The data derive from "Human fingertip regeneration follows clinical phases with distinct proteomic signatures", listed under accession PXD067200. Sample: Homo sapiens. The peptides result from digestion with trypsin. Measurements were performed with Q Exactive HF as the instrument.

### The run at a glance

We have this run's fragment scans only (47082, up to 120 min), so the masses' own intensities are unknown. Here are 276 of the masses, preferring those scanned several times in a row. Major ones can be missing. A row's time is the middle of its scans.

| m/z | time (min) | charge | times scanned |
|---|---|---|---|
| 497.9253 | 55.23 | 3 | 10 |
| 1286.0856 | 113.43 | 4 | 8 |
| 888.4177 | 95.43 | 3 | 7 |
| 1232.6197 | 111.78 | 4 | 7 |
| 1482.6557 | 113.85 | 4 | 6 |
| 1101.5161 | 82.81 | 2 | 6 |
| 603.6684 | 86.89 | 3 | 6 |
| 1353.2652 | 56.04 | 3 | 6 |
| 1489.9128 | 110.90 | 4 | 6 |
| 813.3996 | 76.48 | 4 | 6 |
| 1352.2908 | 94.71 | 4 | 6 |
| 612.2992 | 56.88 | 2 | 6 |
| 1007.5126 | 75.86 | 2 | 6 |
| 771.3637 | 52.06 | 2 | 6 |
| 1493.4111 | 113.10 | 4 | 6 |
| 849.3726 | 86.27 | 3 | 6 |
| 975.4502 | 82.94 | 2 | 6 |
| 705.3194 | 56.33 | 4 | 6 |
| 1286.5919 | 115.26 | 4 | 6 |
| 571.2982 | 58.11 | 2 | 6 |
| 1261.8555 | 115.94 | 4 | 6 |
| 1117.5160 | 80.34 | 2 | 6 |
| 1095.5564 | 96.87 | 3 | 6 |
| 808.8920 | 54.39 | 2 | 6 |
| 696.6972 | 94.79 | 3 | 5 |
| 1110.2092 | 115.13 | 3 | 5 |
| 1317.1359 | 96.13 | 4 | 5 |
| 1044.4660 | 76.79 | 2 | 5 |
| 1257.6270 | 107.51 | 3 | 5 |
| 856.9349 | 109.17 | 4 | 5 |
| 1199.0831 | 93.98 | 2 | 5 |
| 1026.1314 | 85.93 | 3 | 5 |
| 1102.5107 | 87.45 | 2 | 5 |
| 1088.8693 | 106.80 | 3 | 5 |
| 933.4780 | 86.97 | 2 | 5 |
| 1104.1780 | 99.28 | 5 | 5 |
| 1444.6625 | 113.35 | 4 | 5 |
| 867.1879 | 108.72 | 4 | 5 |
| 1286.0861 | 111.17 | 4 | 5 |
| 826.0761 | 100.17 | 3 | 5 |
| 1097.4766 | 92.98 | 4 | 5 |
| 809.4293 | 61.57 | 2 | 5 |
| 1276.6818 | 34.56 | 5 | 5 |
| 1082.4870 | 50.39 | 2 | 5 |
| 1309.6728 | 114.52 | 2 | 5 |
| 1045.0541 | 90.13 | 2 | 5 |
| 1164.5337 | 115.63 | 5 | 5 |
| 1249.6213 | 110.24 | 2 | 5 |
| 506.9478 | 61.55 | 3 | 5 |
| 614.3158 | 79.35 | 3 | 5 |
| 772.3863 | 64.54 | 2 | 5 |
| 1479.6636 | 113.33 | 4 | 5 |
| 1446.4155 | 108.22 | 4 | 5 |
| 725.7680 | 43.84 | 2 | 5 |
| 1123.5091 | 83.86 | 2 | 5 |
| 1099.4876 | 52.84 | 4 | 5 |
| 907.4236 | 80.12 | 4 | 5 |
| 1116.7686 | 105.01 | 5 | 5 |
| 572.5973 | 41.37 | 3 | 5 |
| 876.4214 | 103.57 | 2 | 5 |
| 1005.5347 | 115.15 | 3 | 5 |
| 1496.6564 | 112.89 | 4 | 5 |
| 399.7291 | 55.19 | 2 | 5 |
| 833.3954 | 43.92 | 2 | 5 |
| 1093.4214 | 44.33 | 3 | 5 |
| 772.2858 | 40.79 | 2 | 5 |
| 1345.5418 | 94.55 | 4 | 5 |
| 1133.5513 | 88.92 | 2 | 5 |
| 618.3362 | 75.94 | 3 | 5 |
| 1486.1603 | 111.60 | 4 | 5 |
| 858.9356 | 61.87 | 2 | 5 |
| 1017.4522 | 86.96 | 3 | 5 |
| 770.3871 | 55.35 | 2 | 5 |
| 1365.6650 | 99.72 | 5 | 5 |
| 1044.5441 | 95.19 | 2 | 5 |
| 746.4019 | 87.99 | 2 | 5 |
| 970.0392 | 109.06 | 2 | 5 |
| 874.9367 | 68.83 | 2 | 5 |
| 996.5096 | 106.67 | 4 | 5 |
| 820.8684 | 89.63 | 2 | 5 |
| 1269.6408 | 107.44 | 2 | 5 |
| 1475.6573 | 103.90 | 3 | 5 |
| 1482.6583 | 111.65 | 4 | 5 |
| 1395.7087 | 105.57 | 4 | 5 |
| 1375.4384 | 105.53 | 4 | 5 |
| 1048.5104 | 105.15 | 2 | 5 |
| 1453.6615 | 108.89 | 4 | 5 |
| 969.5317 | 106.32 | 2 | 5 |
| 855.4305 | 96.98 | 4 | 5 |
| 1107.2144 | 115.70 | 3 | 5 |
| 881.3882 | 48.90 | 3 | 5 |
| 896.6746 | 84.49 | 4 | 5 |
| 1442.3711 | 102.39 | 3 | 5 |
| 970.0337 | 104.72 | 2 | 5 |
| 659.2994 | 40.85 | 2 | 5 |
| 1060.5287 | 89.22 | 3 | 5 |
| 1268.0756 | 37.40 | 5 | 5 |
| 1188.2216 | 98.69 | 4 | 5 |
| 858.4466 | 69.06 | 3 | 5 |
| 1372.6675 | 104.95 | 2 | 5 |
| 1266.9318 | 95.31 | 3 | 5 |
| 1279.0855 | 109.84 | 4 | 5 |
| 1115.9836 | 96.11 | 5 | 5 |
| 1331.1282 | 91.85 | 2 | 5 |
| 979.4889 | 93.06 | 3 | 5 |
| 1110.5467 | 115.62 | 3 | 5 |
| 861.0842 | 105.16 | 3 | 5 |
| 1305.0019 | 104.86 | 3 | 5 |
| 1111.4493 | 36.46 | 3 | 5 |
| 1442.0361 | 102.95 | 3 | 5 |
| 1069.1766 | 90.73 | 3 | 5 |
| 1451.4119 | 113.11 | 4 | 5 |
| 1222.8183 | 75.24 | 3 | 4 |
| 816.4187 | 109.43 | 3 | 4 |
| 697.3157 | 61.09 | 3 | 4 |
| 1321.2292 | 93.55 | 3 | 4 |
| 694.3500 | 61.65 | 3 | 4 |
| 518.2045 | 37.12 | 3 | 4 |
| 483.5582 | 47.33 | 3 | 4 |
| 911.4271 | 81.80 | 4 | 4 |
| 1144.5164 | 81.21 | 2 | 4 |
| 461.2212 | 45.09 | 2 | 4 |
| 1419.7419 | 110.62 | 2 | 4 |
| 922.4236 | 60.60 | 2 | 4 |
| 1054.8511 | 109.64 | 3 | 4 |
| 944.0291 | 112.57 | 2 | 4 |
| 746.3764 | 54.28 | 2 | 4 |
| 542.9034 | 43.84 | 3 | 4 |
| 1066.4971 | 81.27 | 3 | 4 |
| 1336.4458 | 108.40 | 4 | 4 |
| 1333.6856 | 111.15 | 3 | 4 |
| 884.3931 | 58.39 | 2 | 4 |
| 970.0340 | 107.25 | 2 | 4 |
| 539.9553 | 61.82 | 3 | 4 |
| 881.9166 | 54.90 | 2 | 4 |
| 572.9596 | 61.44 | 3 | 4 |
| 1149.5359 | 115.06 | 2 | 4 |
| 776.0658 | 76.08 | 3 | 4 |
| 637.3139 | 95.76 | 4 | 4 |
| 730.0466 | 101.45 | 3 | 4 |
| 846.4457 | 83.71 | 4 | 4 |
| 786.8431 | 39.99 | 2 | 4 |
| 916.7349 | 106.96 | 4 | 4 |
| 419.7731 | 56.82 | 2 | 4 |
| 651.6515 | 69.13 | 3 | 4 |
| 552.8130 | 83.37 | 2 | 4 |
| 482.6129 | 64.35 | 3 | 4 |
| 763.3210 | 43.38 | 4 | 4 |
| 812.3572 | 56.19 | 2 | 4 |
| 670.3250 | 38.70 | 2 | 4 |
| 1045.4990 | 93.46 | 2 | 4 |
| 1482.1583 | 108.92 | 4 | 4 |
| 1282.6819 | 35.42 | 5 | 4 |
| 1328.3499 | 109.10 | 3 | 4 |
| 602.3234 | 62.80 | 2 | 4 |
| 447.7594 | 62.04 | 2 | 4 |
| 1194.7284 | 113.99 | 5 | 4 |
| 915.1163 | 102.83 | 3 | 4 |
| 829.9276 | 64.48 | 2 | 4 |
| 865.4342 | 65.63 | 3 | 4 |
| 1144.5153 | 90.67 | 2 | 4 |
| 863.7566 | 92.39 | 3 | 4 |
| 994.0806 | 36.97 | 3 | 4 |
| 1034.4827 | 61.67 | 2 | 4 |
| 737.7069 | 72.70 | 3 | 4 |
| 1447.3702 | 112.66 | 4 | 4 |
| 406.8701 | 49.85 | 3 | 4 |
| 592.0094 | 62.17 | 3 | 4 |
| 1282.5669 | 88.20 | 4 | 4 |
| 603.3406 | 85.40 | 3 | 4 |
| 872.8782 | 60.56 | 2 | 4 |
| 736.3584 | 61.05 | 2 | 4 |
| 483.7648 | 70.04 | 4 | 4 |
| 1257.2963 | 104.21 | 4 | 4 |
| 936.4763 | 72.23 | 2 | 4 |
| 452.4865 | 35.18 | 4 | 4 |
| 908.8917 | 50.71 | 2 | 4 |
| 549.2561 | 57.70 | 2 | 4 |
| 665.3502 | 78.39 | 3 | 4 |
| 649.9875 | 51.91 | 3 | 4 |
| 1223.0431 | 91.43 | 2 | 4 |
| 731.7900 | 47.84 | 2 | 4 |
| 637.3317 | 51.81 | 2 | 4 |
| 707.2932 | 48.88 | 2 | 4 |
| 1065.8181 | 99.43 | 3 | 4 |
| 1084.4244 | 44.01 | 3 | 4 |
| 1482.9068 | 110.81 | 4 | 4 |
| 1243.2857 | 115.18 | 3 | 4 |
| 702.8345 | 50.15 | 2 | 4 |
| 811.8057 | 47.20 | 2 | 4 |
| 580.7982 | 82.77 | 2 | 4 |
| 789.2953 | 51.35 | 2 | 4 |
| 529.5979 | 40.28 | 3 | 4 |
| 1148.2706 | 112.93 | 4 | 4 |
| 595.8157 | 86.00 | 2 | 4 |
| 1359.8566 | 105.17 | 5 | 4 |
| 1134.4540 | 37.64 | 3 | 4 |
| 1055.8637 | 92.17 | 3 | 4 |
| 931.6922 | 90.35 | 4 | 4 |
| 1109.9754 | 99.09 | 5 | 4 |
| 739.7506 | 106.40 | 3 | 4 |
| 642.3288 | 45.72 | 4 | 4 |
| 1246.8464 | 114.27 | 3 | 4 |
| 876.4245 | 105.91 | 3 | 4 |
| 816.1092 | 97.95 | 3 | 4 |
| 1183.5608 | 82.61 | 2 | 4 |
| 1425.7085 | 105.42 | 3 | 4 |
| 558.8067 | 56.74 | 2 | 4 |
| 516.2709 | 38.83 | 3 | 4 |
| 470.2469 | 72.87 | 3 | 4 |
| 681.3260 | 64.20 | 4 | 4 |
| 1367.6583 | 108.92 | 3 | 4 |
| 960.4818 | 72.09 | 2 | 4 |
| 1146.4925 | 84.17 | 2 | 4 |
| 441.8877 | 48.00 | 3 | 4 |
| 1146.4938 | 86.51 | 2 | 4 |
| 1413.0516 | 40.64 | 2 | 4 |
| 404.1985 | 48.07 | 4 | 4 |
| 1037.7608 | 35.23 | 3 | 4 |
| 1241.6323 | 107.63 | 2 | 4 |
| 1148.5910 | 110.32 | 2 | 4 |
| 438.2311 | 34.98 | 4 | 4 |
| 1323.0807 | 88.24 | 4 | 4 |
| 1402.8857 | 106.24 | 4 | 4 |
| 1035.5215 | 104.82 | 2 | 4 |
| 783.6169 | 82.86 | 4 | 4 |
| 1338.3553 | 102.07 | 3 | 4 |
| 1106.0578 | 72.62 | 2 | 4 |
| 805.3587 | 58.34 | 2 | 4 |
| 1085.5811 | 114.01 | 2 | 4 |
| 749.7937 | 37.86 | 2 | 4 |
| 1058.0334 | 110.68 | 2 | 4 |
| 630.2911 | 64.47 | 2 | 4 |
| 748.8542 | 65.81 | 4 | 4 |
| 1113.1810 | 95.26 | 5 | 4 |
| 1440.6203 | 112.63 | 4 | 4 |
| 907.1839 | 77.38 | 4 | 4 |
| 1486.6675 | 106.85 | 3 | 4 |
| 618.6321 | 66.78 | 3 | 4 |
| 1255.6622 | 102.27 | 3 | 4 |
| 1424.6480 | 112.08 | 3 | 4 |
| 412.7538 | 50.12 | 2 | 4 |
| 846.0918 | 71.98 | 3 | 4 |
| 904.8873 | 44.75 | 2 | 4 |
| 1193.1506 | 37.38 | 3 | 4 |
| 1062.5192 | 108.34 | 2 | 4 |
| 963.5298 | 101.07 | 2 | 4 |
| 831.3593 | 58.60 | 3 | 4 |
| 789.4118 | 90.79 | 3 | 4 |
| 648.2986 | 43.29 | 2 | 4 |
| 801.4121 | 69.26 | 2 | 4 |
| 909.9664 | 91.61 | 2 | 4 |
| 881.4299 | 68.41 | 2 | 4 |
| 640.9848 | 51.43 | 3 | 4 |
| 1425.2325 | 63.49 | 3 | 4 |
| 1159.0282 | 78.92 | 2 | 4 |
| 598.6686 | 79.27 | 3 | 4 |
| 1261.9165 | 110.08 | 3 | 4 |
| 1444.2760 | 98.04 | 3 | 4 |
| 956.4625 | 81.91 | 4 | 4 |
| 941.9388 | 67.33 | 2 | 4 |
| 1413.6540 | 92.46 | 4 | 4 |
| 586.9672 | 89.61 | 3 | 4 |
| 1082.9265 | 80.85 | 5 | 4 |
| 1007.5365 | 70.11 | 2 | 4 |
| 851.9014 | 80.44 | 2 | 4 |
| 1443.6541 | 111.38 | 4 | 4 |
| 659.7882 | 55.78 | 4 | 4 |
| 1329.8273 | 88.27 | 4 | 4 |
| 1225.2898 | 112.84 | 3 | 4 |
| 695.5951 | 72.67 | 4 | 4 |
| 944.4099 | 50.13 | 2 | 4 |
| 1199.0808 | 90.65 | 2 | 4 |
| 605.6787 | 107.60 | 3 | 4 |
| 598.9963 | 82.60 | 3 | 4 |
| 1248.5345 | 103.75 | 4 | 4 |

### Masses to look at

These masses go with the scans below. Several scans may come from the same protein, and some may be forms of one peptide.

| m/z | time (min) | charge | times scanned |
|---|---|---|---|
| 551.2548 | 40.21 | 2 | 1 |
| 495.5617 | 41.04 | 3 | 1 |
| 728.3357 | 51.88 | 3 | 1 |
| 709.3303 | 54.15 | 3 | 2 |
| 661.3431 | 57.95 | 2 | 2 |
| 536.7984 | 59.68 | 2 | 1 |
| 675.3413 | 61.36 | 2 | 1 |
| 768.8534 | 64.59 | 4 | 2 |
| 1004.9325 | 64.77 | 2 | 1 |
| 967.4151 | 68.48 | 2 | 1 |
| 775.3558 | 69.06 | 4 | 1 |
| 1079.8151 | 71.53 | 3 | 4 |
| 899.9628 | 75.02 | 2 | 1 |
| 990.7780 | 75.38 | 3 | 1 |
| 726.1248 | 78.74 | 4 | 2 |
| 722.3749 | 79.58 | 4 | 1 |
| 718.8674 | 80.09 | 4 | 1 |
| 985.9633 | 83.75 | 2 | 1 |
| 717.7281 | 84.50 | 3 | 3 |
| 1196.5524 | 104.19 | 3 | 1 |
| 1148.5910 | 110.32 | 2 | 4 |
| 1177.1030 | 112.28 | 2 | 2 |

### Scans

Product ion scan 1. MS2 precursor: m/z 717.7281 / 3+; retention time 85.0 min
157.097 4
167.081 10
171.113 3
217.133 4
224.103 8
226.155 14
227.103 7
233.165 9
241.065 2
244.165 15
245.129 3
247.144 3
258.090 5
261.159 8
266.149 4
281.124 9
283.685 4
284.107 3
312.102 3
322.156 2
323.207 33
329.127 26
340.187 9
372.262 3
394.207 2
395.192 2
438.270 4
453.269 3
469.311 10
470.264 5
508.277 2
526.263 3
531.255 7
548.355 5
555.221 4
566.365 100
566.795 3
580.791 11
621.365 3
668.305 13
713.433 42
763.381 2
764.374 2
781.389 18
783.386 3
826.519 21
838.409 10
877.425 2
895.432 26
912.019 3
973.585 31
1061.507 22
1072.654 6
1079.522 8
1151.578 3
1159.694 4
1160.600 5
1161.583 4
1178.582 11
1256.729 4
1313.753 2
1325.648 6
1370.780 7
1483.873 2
What each peak is:
  244.165 y2
  372.262 y3
  469.311 y4
  566.365 y5
  283.685 y5++
  713.433 y6
  826.519 y7
  973.585 y8
  1072.654 y9
  1159.694 y10
  1256.729 y11
  1313.753 y12
  1370.780 y13
  1483.873 y14
  912.019 y17++
  258.090 b2
  329.127 b3
  555.221 b5
  668.305 b6
  781.389 b7
  838.409 b8
  895.432 b9
  1079.522 b11
  1178.582 b12
  1325.648 b13
  226.155 y2-H2O
  763.381 b7-H2O
  877.425 b9-H2O
  1061.507 b11-H2O
  171.113 internal LG
  217.133 internal FP-CO
  227.103 internal PE
  233.165 internal FL-CO
  245.129 internal FP
  247.144 internal VF
  261.159 internal FL
  266.149 internal PAP
  323.207 internal PPK
  340.187 internal PEL
  395.192 internal PAPE
  453.269 internal PELL
  508.277 internal PAPEL
Proposed peptide: C[Carbamidomethyl]PAPELLGGPSVFLFPPKPK
Posterior probability: 98%
Source protein: Immunoglobulin gamma-1 heavy chain (P0DOX5) (or a close relative)

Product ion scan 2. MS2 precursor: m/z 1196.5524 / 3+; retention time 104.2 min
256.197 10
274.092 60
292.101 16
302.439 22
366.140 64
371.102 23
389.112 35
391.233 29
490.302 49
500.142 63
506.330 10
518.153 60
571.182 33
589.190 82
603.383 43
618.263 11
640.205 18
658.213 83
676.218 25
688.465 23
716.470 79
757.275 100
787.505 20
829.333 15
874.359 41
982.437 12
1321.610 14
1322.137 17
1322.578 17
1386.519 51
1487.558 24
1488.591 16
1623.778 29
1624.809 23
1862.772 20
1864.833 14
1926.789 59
What each peak is:
  829.333 y7
  1386.519 y12
  1487.558 y13
  1322.137 y24++
  389.112 b4
  518.153 b5
  589.190 b6
  676.218 b7
  874.359 b9
  371.102 b4-H2O
  500.142 b5-H2O
  571.182 b6-H2O
  658.213 b7-H2O
  757.275 b8-H2O
  391.233 internal PPPV
  490.302 internal PPPVV
  506.330 internal PPVVL
  603.383 internal PPPVVL
Proposed peptide: C[Pyro-carbamidomethyl]SGTEASVVAPPPVVLLPDVETPSEEDC[Carbamidomethyl]M[Oxidation]FGNGK
Posterior probability: 35%
Source protein: Plasminogen (PLG, P00747), if the peptide is right

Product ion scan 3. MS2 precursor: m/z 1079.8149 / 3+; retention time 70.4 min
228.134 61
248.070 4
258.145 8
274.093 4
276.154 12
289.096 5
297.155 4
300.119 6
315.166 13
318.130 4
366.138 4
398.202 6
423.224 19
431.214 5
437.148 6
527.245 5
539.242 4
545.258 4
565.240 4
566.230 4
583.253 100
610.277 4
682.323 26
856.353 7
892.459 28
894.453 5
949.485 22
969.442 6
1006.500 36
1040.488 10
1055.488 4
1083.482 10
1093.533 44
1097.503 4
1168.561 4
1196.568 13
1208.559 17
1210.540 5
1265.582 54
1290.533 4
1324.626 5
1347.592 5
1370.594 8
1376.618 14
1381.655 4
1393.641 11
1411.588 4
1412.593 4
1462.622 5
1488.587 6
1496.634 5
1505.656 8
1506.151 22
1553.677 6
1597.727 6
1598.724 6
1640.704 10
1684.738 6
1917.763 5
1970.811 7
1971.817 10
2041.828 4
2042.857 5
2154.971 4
What each peak is:
  276.154 y2
  423.224 y3
  583.253 y4
  682.323 y5
  398.202 y6++
  892.459 y7
  949.485 y8
  1006.500 y9
  1093.533 y10
  1208.559 y11
  1265.582 y12
  1393.641 y13
  1553.677 y14
  1640.704 y15
  1970.811 y19
  2041.828 y20
  2154.971 y21
  1210.540 y24++
  1290.533 y25++
  1411.588 y27++
  1505.656 y29++
  228.134 b2
  315.166 b3
  545.258 b5
  1083.482 b10
  1196.568 b11
  1324.626 b13
  1381.655 b14
  1597.727 b16
  1684.738 b17
  258.145 y2-H2O
  565.240 y4-H2O
  566.230 y4-NH3
  1376.618 y13-NH3
  1496.634 y29-H2O++
  297.155 b3-H2O
  527.245 b5-H2O
  1055.488 a10
  248.070 internal SC[Carbamidomethyl]
  289.096 internal C[Carbamidomethyl]Q
  300.119 internal STE-H2O
  318.130 internal STE
  431.214 internal STEL
  437.148 internal C[Carbamidomethyl]FE
  1506.151 y29++ isotope
  1598.724 b16 isotope
  1971.817 y19 isotope
Proposed peptide: VQSTELC[Carbamidomethyl]AGHLAGGTDSC[Carbamidomethyl]QGDSGGPLVC[Carbamidomethyl]FEK
Posterior probability: 99%
Source protein: Plasminogen (PLG, P00747)

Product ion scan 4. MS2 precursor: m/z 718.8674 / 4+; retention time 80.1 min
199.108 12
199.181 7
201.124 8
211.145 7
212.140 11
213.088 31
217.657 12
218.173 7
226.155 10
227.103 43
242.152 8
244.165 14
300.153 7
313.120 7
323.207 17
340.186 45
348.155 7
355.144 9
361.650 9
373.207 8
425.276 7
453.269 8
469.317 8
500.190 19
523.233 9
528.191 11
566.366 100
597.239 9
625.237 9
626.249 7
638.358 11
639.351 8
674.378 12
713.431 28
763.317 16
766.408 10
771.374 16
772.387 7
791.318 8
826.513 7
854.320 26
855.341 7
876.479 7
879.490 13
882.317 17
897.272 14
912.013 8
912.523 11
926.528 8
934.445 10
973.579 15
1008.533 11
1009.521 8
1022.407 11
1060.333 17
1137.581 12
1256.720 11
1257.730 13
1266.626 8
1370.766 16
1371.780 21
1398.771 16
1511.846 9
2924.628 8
What each peak is:
  244.165 y2
  469.317 y4
  566.366 y5
  713.431 y6
  826.513 y7
  973.579 y8
  1398.771 y13
  1511.846 y14
  500.190 b4
  597.239 b5
  854.320 b7
  1022.407 b9
  226.155 y2-H2O
  323.207 internal PPK
  340.186 internal PEL
  355.144 internal C[Carbamidomethyl]PP
  453.269 internal PELL
  523.233 internal PPC[Carbamidomethyl]PA
Proposed peptide: THTC[Carbamidomethyl]PPC[Carbamidomethyl]PAPELLGGPS[Formyl]VFLFPPKPK
Posterior probability: 40%
Not ruled out: [Formyl]-THTC[Carbamidomethyl]PPC[Carbamidomethyl]PAPELLGGPSVFLFPPKPK (confidence 15%); T[Formyl]HTC[Carbamidomethyl]PPC[Carbamidomethyl]PAPELLGGPSVFLFPPKPK (confidence 10%); THT[Formyl]C[Carbamidomethyl]PPC[Carbamidomethyl]PAPELLGGPSVFLFPPKPK (confidence 10%)
These differ only in where the modification sits.
Source protein: Immunoglobulin gamma-1 heavy chain (P0DOX5) (or a close relative), if the peptide is right

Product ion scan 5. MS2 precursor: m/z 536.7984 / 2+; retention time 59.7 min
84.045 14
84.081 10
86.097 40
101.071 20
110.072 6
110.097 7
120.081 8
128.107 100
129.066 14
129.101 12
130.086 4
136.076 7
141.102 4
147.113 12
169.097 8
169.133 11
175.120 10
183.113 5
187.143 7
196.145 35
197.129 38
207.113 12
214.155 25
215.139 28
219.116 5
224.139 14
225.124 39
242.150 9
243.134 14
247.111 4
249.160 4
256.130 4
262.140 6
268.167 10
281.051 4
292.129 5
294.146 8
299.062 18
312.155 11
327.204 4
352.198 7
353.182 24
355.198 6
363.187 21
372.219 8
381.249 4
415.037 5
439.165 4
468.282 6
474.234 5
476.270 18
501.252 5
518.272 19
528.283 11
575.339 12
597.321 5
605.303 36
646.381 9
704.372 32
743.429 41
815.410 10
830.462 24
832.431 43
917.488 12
What each peak is:
  147.113 y1
  262.140 y2
  363.187 y3
  476.270 y4
  575.339 y5
  646.381 y6
  743.429 y7
  372.219 y7++
  830.462 y8
  917.488 y9
  243.134 b2
  597.321 b6
  129.101 y1-H2O
  130.086 y1-NH3
  225.124 b2-H2O
  312.155 b3-H2O
  128.107 a1
  215.139 a2
  528.283 precursor-NH3++
  141.102 internal PA-CO
  169.097 internal PA
  256.130 internal SPA
  268.167 internal PAV
  355.198 internal SPAV
  381.249 internal PAVI
  84.081 imm K-NH3
  86.097 imm L/I
Proposed peptide: [Acetyl]-LSSPAVITDK
Posterior probability: 85%
Source protein: Plasminogen (PLG, P00747)

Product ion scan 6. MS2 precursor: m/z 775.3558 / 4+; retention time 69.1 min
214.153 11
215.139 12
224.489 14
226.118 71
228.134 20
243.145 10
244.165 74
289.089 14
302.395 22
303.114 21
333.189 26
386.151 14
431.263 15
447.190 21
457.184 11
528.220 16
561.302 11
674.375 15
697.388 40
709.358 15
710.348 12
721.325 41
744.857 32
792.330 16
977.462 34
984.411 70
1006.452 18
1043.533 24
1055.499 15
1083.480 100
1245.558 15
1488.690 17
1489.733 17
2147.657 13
What each peak is:
  244.165 y2
  697.388 y6
  1488.690 y13
  744.857 y13++
  431.263 b3
  709.358 b5
  984.411 b7
  1083.480 b8
  226.118 internal PQ
  228.134 internal QV
  303.114 internal C[Carbamidomethyl]AA
  386.151 internal PQC[Carbamidomethyl]
  447.190 internal PSFD
  457.184 internal PQC[Carbamidomethyl]A
  528.220 internal PQC[Carbamidomethyl]AA
Proposed peptide: [Delta:H(2)C(2)]-KLYDYC[Carbamidomethyl]DVPQC[Carbamidomethyl]AAPSFDC[Carbamidomethyl]GKPQVEPK
Posterior probability: 35%
Source protein: Plasminogen (PLG, P00747), if the peptide is right

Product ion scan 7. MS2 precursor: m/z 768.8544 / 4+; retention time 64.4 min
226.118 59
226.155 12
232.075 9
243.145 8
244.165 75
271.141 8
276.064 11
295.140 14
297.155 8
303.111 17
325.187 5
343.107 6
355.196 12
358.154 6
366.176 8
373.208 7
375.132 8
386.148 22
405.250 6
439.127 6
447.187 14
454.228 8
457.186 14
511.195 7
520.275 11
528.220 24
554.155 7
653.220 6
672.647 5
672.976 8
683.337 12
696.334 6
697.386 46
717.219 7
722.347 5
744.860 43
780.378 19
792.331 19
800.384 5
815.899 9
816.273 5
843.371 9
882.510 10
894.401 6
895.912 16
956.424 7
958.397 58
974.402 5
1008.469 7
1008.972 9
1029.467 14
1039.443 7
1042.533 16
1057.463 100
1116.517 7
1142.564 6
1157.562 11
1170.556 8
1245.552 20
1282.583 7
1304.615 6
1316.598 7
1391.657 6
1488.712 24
What each peak is:
  244.165 y2
  373.208 y3
  697.386 y6
  882.510 y8
  1042.533 y9
  1157.562 y10
  1391.657 y12
  696.334 y12++
  1488.712 y13
  744.860 y13++
  780.378 y14++
  815.899 y15++
  895.912 y16++
  1008.469 y18++
  672.647 y18+++
  405.250 b3
  520.275 b4
  683.337 b5
  843.371 b6
  958.397 b7
  1057.463 b8
  1282.583 b10
  226.155 y2-H2O
  355.196 y3-H2O
  1029.467 a8
  226.118 internal PQ
  232.075 internal C[Carbamidomethyl]A
  276.064 internal C[Carbamidomethyl]D
  303.111 internal C[Carbamidomethyl]AA
  325.187 internal VPQ
  375.132 internal C[Carbamidomethyl]DV
  386.148 internal PQC[Carbamidomethyl]
  439.127 internal DYC[Carbamidomethyl]
  447.187 internal PSFD
  454.228 internal PQVE
  457.186 internal PQC[Carbamidomethyl]A
  528.220 internal PQC[Carbamidomethyl]AA
  554.155 internal DYC[Carbamidomethyl]D
  672.976 y18+++ isotope
  1008.972 y18++ isotope
Proposed peptide: KLYDYC[Carbamidomethyl]DVPQC[Carbamidomethyl]AAPSFDC[Carbamidomethyl]GKPQVEPK
Posterior probability: 99%
Source protein: Plasminogen (PLG, P00747)

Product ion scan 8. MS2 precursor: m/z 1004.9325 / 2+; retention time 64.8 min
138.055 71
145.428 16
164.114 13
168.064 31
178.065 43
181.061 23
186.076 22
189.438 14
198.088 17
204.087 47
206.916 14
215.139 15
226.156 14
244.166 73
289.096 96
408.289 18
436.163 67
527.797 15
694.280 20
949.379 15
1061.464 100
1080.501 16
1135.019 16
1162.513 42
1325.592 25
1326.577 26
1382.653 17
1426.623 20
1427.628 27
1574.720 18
What each peak is:
  694.280 y6
  1061.464 y10
  1162.513 y11
  1426.623 y13
  289.096 b2
  436.163 b3
  1427.628 y13 isotope
Proposed peptide: C[Carbamidomethyl]QFFTYTPAQASC[Carbamidomethyl]NEGK
Posterior probability: 90%
Source protein: Coagulation factor XI (F11, P03951)

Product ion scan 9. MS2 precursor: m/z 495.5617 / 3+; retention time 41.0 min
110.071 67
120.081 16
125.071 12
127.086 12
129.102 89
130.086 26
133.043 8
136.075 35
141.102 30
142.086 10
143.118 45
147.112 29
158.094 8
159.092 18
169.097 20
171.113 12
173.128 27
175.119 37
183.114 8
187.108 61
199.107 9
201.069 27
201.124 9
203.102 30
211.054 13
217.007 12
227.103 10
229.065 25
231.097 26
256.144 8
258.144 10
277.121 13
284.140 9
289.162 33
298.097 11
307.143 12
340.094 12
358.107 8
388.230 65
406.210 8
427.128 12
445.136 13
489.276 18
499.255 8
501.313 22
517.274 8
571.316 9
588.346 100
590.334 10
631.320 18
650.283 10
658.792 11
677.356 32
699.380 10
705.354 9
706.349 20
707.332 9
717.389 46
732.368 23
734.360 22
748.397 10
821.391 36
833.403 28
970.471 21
What each peak is:
  175.119 y1
  517.274 y4
  631.320 y5
  732.368 y6
  833.403 y7
  970.471 y8
  658.792 y10++
  707.332 y11++
  169.097 b2
  158.094 y1-NH3
  499.255 y4-H2O
  650.283 y10-NH3++
  141.102 a2
  110.071 imm H
  133.043 imm C(cam)
  159.092 imm W
Proposed peptide: APWC[Carbamidomethyl]HTTNS[Formyl]QVR
Posterior probability: 85%
Source protein: Plasminogen (PLG, P00747)

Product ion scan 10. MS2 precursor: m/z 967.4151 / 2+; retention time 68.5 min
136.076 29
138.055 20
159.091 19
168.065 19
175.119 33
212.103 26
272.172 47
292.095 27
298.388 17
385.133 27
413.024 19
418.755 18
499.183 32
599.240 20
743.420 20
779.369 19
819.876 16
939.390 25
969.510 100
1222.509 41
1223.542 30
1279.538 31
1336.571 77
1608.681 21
What each peak is:
  175.119 y1
  272.172 y2
  779.369 y6
  939.390 y7
  1279.538 y10
  1336.571 y11
  212.103 b2
  499.183 b5
  385.133 internal PDGD
  136.076 imm Y
  159.091 imm W
Proposed peptide: NPDGDVGGPWC[Carbamidomethyl]YT[Formyl]TNPR
Posterior probability: 45%
Not ruled out: NPDGDVGGPWC[Carbamidomethyl]YTT[Formyl]NPR (confidence 45%)
These differ only in where the modification sits.
Source protein: Plasminogen (PLG, P00747)

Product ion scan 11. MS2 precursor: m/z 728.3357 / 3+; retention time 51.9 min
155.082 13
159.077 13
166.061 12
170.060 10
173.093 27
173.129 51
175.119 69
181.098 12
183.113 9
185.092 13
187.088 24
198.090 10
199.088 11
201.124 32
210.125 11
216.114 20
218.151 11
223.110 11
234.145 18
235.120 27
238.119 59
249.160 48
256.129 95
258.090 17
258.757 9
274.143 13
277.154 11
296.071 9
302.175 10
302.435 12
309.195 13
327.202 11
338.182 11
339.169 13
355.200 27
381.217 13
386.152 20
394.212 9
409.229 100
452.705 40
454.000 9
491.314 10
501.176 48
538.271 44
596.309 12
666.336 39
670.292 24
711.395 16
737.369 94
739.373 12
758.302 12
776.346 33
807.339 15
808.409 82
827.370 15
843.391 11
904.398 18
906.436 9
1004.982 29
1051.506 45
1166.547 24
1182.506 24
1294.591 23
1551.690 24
What each peak is:
  175.119 y1
  409.229 y3
  538.271 y4
  666.336 y5
  737.369 y6
  808.409 y7
  1166.547 y9
  1294.591 y10
  1551.690 y12
  776.346 y12++
  173.093 b2
  274.143 b3
  155.082 b2-H2O
  256.129 b3-H2O
  355.200 b4-H2O
  159.077 internal TG
  173.129 internal TV-CO
  183.113 internal TV-H2O
  201.124 internal TV
  235.120 internal PH
  258.090 internal PC[Carbamidomethyl]
  386.152 internal PC[Carbamidomethyl]Q
Proposed peptide: ATTVTGTPC[Carbamidomethyl]QD[Carbamidomethyl]WAAQEPHR
Posterior probability: 35%
Source protein: Plasminogen (PLG, P00747), if the peptide is right

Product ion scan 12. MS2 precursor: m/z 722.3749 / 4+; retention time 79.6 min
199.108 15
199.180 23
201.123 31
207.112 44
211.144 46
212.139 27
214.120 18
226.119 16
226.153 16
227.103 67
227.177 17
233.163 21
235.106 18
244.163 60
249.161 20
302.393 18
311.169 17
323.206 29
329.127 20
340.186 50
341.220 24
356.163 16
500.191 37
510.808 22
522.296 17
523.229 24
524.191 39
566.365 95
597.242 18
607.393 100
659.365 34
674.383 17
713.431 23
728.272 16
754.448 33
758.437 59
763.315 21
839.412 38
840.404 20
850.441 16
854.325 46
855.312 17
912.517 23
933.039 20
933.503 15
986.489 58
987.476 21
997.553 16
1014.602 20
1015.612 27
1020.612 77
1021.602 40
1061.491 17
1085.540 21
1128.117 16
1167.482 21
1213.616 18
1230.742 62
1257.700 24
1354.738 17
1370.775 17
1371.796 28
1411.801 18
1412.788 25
What each peak is: none
Proposed peptide: unidentified

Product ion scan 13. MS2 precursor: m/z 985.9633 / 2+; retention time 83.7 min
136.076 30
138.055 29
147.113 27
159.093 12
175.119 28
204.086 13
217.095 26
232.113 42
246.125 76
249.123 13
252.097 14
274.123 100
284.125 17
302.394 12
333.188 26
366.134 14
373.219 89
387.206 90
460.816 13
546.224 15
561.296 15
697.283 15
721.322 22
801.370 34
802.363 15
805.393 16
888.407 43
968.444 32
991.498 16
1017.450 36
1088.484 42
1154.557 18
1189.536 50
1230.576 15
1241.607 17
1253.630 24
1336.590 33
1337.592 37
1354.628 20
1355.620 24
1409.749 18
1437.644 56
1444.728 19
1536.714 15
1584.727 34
What each peak is:
  175.119 y1
  373.219 y3
  801.370 y7
  888.407 y8
  1017.450 y9
  1088.484 y10
  1189.536 y11
  1336.590 y12
  1437.644 y13
  1584.727 y14
  274.123 b2
  387.206 b3
  1354.628 b12
  246.125 a2
  249.123 internal FT
  1337.592 y12 isotope
  1355.620 b12 isotope
Proposed peptide: C[Carbamidomethyl]LLFTFTAESPSEDPTR
Posterior probability: 99%
Source protein: Coagulation factor XI (F11, P03951)

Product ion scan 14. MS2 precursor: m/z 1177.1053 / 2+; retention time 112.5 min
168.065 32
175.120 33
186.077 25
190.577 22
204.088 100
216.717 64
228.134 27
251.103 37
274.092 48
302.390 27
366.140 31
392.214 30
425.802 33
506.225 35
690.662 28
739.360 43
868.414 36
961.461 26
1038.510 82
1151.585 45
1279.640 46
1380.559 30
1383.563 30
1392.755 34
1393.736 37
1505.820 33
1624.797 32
What each peak is:
  392.214 y3
  739.360 y6
  868.414 y7
  1038.510 y9
  1151.585 y10
  1279.640 y11
  1505.820 y13
  506.225 b4
  961.461 b8
  251.103 a2
  228.134 internal NL
Proposed peptide: DYNLNDILLQLGIEEAFTSK[Carbamidomethyl]
Posterior probability: 25%
Not ruled out: DYNLNDILLQLGIEE[Carbamidomethyl]AFTSK (confidence 5%)
These differ only in where the modification sits.
Source protein: Alpha-1-antichymotrypsin (SERPINA3, P01011), if the peptide is right

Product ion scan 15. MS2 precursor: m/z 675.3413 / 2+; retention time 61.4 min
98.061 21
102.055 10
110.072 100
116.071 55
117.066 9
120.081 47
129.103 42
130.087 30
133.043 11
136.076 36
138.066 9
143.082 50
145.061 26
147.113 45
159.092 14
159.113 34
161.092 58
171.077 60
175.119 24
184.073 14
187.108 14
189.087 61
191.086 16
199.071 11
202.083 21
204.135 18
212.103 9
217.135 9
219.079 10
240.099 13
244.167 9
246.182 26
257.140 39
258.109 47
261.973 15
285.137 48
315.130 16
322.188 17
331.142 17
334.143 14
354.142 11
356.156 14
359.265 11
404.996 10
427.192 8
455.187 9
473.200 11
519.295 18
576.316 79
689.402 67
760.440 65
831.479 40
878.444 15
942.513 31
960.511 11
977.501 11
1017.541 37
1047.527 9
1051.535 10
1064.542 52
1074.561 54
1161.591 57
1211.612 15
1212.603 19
What each peak is:
  147.113 y1
  246.182 y2
  359.265 y3
  519.295 y4
  576.316 y5
  689.402 y6
  760.440 y7
  831.479 y8
  960.511 y9
  1017.541 y10
  1074.561 y11
  1161.591 y12
  189.087 b2
  129.103 y1-H2O
  130.087 y1-NH3
  942.513 y9-H2O
  171.077 b2-H2O
  258.109 b3-H2O
  315.130 b4-H2O
  161.092 a2
  117.066 internal SG-CO
  143.082 internal AA
  145.061 internal SG
  184.073 internal SGG-H2O
  202.083 internal SGG
  331.142 internal LGC[Carbamidomethyl]
  133.043 imm C(cam)
Proposed peptide: STSGGT[Formyl]AALGC[Carbamidomethyl]LVK
Posterior probability: 90%
Source protein: Immunoglobulin gamma-1 heavy chain (P0DOX5) (or a close relative)

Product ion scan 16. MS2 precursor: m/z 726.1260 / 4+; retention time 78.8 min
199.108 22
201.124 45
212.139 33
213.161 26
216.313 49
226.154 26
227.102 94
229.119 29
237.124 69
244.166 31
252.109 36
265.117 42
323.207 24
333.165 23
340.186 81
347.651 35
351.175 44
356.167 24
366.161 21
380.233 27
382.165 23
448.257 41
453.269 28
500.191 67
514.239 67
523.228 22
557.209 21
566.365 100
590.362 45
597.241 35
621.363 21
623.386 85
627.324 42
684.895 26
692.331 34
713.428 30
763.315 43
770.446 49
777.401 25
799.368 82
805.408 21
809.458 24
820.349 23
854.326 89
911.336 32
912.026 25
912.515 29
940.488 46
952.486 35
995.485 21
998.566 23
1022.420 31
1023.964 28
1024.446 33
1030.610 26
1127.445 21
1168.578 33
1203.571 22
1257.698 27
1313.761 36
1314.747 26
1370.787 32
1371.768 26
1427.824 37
What each peak is:
  244.166 y2
  623.386 y5
  770.446 y6
  1030.610 y8
  1313.761 y11
  1370.787 y12
  1427.824 y13
  500.191 b4
  597.241 b5
  347.651 b6++
  854.326 b7
  1022.420 b9
  226.154 y2-H2O
  340.186 internal PEL
  453.269 internal PELL
  621.363 internal PAPELL
Proposed peptide: THTC[Carbamidomethyl]PPC[Carbamidomethyl]PAPELLGGPSVFLFPPK[Carbamidomethyl]PK
Posterior probability: 35%
Source protein: Immunoglobulin gamma-1 heavy chain (P0DOX5) (or a close relative), if the peptide is right

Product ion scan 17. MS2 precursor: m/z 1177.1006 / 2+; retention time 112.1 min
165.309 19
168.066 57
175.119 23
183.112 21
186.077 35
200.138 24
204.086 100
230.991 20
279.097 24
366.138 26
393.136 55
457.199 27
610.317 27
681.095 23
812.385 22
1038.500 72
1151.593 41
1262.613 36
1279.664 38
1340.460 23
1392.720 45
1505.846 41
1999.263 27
What each peak is: none
Proposed peptide: unidentified

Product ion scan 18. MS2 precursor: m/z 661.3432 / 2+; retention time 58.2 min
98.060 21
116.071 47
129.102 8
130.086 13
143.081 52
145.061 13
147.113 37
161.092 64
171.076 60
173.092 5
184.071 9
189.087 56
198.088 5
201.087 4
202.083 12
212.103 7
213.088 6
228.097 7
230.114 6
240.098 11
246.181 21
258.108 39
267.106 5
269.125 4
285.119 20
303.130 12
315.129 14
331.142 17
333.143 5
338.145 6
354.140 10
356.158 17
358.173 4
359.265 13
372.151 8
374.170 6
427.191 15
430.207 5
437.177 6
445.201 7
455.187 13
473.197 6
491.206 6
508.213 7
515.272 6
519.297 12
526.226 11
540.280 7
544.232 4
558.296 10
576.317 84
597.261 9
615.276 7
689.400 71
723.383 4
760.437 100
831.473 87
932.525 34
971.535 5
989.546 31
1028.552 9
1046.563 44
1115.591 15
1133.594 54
Relative to scan 15, the neutral mass is about 28.00 Da lighter. Shared peaks include scan 15's y1, y2, y3, y4, y5, y6, y7 and y8. Moved by the same mass: scan 15's y9 to 932.525, y10 to 989.546, y11 to 1046.563, y12 to 1133.594.
What each peak is:
  147.113 y1
  246.181 y2
  359.265 y3
  519.297 y4
  576.317 y5
  689.400 y6
  760.437 y7
  831.473 y8
  932.525 y9
  989.546 y10
  1046.563 y11
  1133.594 y12
  189.087 b2
  333.143 b4
  491.206 b6
  129.102 y1-H2O
  130.086 y1-NH3
  971.535 y10-H2O
  1028.552 y11-H2O
  515.272 y11-NH3++
  1115.591 y12-H2O
  558.296 y12-H2O++
  171.076 b2-H2O
  258.108 b3-H2O
  315.129 b4-H2O
  372.151 b5-H2O
  473.197 b6-H2O
  544.232 b7-H2O
  615.276 b8-H2O
  161.092 a2
  143.081 internal AA
  145.061 internal SG
  173.092 internal TA
  184.071 internal SGG-H2O
  202.083 internal SGG
  212.103 internal GTA-H2O
  230.114 internal GTA
  303.130 internal TSGG
  331.142 internal LGC[Carbamidomethyl]
Proposed peptide: STSGGTAALGC[Carbamidomethyl]LVK
Posterior probability: 99%
Source protein: Immunoglobulin gamma-1 heavy chain (P0DOX5) (or a close relative)

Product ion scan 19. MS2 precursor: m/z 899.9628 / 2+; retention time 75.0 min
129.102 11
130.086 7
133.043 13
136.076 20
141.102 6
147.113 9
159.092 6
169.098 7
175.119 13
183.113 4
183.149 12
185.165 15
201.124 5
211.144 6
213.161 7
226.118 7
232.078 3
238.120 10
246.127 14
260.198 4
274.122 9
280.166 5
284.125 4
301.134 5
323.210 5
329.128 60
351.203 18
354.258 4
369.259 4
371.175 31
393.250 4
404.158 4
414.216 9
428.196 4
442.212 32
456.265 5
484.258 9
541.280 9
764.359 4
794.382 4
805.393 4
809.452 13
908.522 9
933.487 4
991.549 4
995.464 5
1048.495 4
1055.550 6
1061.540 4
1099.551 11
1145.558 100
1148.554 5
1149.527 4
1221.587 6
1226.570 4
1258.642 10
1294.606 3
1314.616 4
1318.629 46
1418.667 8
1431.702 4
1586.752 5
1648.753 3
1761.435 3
What each peak is:
  175.119 y1
  933.487 y8
  1048.495 y9
  1145.558 y10
  1258.642 y11
  1418.667 y12
  1586.752 y14
  213.161 b2
  541.280 b5
  185.165 a2
  329.128 internal PAC[Carbamidomethyl]
  371.175 internal C[Carbamidomethyl]LP
  442.212 internal IPAC[Carbamidomethyl]
  133.043 imm C(cam)
  136.076 imm Y
Proposed peptide: VIPAC[Carbamidomethyl]LPS[Formyl]PNYVVADR
Posterior probability: 40%
Source protein: Plasminogen (PLG, P00747), if the peptide is right

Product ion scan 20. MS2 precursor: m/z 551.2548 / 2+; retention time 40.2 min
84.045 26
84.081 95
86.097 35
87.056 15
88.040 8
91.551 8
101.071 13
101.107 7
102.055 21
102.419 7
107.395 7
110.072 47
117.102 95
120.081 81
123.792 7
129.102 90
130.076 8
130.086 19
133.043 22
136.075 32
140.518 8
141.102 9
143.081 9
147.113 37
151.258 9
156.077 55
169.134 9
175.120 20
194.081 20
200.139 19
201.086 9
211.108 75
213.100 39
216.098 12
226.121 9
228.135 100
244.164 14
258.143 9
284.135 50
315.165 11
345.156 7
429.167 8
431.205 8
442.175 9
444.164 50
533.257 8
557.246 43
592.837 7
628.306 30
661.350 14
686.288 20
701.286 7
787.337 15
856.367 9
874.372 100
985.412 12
What each peak is:
  156.077 y1
  213.100 y2
  284.135 y3
  444.164 y4
  557.246 y5
  686.288 y6
  787.337 y7
  874.372 y8
  228.135 b2
  315.165 b3
  856.367 y8-H2O
  985.412 y9-NH3
  211.108 b2-NH3
  200.139 a2
  216.098 internal QS
  345.156 internal LC[Carbamidomethyl]A
  84.045 imm E-H2O
  86.097 imm L/I
  101.071 imm Q
  102.055 imm E
  110.072 imm H
  133.043 imm C(cam)
Proposed peptide: VQSTELC[Carbamidomethyl]AGH
Posterior probability: 99%
Source protein: Plasminogen (PLG, P00747)

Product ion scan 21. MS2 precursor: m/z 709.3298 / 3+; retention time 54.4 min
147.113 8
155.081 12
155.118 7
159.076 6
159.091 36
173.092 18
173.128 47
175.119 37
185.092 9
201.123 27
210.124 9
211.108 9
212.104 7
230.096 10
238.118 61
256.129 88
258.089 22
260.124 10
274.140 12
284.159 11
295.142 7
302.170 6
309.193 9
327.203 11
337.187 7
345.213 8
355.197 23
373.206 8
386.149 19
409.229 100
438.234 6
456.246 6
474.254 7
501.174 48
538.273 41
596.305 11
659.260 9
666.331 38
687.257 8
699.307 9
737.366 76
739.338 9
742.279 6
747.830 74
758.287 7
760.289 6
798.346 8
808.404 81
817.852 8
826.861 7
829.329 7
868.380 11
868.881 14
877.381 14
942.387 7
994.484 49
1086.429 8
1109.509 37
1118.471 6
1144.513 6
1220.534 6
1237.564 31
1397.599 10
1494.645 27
What each peak is:
  175.119 y1
  409.229 y3
  538.273 y4
  666.331 y5
  737.366 y6
  808.404 y7
  994.484 y8
  1109.509 y9
  1237.564 y10
  1397.599 y11
  699.307 y11++
  1494.645 y12
  747.830 y12++
  798.346 y13++
  826.861 y14++
  877.381 y15++
  173.092 b2
  274.140 b3
  373.206 b4
  474.254 b5
  1220.534 y10-NH3
  817.852 y14-H2O++
  868.380 y15-H2O++
  868.881 y15-NH3++
  155.081 b2-H2O
  256.129 b3-H2O
  355.197 b4-H2O
  456.246 b5-H2O
  345.213 a4
  159.076 internal TG
  173.128 internal TV-CO
  201.123 internal TV
  230.096 internal PC[Carbamidomethyl]-CO
  258.089 internal PC[Carbamidomethyl]
  260.124 internal TGT
  284.159 internal TTV-H2O
  302.170 internal TTV
  386.149 internal PC[Carbamidomethyl]Q
  501.174 internal PC[Carbamidomethyl]QD
  687.257 internal PC[Carbamidomethyl]QDW
  758.287 internal PC[Carbamidomethyl]QDWA
  159.091 imm W
Proposed peptide: ATTVTGTPC[Carbamidomethyl]QDWAAQEPHR
Posterior probability: 99%
Source protein: Plasminogen (PLG, P00747)

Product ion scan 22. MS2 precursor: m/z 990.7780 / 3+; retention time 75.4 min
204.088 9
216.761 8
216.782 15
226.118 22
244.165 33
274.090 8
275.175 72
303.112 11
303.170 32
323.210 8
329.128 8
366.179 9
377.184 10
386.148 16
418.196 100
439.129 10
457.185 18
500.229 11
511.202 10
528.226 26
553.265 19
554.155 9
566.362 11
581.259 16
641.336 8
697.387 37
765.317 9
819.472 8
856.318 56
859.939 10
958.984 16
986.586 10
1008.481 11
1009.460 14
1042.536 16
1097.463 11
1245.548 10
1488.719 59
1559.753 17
What each peak is:
  244.165 y2
  697.387 y6
  1042.536 y9
  1488.719 y13
  1559.753 y14
  303.170 b2
  418.196 b3
  581.259 b4
  856.318 b6
  275.175 a2
  553.265 a4
  226.118 internal PQ
  303.112 internal C[Carbamidomethyl]AA
  386.148 internal PQC[Carbamidomethyl]
  439.129 internal DYC[Carbamidomethyl]
  457.185 internal PQC[Carbamidomethyl]A
  528.226 internal PQC[Carbamidomethyl]AA
  554.155 internal DYC[Carbamidomethyl]D
Proposed peptide: [Delta:H(2)C(2)]-LYDYC[Carbamidomethyl]DVPQC[Carbamidomethyl]AAPSFDC[Carbamidomethyl]GKPQVEPK
Posterior probability: 40%
Source protein: Plasminogen (PLG, P00747), if the peptide is right

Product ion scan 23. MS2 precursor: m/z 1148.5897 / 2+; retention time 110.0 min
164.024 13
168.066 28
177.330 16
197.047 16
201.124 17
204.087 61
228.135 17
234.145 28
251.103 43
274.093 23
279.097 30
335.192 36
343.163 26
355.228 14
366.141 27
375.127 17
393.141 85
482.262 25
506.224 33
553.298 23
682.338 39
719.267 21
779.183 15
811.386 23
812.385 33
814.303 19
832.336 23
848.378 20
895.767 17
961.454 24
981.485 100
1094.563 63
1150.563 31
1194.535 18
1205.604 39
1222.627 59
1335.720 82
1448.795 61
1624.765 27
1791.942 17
What each peak is:
  234.145 y2
  335.192 y3
  482.262 y4
  553.298 y5
  682.338 y6
  811.386 y7
  981.485 y9
  1094.563 y10
  1222.627 y11
  1335.720 y12
  1448.795 y13
  279.097 b2
  393.141 b3
  506.224 b4
  848.378 b7
  961.454 b8
  1205.604 y11-NH3
  375.127 b3-H2O
  251.103 a2
  228.135 internal NL
  343.163 internal LND
Proposed peptide: DYNLNDILLQLGIEEAFTSK
Posterior probability: 99%
Source protein: Alpha-1-antichymotrypsin (SERPINA3, P01011)

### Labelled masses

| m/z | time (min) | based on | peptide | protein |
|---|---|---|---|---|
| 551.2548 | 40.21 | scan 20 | VQSTELC[Carbamidomethyl]AGH | PLG |
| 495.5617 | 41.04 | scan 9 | APWC[Carbamidomethyl]HTTNS[Formyl]QVR | PLG |
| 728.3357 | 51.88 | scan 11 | ATTVTGTPC[Carbamidomethyl]QD[Carbamidomethyl]WAAQEPHR (only a guess) | PLG, if the peptide is right |
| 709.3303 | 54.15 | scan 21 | ATTVTGTPC[Carbamidomethyl]QDWAAQEPHR | PLG |
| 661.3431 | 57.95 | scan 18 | STSGGTAALGC[Carbamidomethyl]LVK | Immunoglobulin gamma-1 heavy chain (P0DOX5) (or a close relative) |
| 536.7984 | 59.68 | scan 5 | [Acetyl]-LSSPAVITDK | PLG |
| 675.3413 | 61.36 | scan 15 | STSGGT[Formyl]AALGC[Carbamidomethyl]LVK | Immunoglobulin gamma-1 heavy chain (P0DOX5) (or a close relative) |
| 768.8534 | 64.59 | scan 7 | KLYDYC[Carbamidomethyl]DVPQC[Carbamidomethyl]AAPSFDC[Carbamidomethyl]GKPQVEPK | PLG |
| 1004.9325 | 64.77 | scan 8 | C[Carbamidomethyl]QFFTYTPAQASC[Carbamidomethyl]NEGK | F11 |
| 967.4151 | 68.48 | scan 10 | NPDGDVGGPWC[Carbamidomethyl]YT[Formyl]TNPR (site uncertain) | PLG |
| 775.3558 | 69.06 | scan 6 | [Delta:H(2)C(2)]-KLYDYC[Carbamidomethyl]DVPQC[Carbamidomethyl]AAPSFDC[Carbamidomethyl]GKPQVEPK (only a guess) | PLG, if the peptide is right |
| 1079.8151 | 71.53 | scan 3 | VQSTELC[Carbamidomethyl]AGHLAGGTDSC[Carbamidomethyl]QGDSGGPLVC[Carbamidomethyl]FEK | PLG |
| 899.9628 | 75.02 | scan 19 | VIPAC[Carbamidomethyl]LPS[Formyl]PNYVVADR (only a guess) | PLG, if the peptide is right |
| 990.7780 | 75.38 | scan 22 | [Delta:H(2)C(2)]-LYDYC[Carbamidomethyl]DVPQC[Carbamidomethyl]AAPSFDC[Carbamidomethyl]GKPQVEPK (only a guess) | PLG, if the peptide is right |
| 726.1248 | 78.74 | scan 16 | THTC[Carbamidomethyl]PPC[Carbamidomethyl]PAPELLGGPSVFLFPPK[Carbamidomethyl]PK (only a guess) | Immunoglobulin gamma-1 heavy chain (P0DOX5) (or a close relative), if the peptide is right |
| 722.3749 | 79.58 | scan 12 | unassigned | - |
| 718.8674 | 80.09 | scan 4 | THTC[Carbamidomethyl]PPC[Carbamidomethyl]PAPELLGGPS[Formyl]VFLFPPKPK (only a guess) | Immunoglobulin gamma-1 heavy chain (P0DOX5) (or a close relative), if the peptide is right |
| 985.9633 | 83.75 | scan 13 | C[Carbamidomethyl]LLFTFTAESPSEDPTR | F11 |
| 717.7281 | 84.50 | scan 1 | C[Carbamidomethyl]PAPELLGGPSVFLFPPKPK | Immunoglobulin gamma-1 heavy chain (P0DOX5) (or a close relative) |
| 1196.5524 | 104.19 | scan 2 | C[Pyro-carbamidomethyl]SGTEASVVAPPPVVLLPDVETPSEEDC[Carbamidomethyl]M[Oxidation]FGNGK (only a guess) | PLG, if the peptide is right |
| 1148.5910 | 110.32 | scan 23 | DYNLNDILLQLGIEEAFTSK | SERPINA3 |
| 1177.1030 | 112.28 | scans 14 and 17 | DYNLNDILLQLGIEEAFTSK[Carbamidomethyl] (only a guess) | SERPINA3, if the peptide is right |

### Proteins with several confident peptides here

- Scans 1, 15 and 18: 2 peptides of Immunoglobulin gamma-1 heavy chain (P0DOX5). These scans cover residues 136-149 and 231-250 of its 449 residues. Each could also come from a close relative. Scans 4 and 16 may belong here too.
- Scans 3, 5, 7, 9, 10, 20 and 21: 7 peptides of Plasminogen (PLG, P00747). These scans cover residues 332-343, 494-512, 533-575, 671-680 and 739-769 of its 810 residues. Scans 2, 6, 11, 19 and 22 may belong here too.
- Scans 8 and 13: 2 peptides of Coagulation factor XI (F11, P03951). These scans cover residues 56-72 and 327-343 of its 625 residues.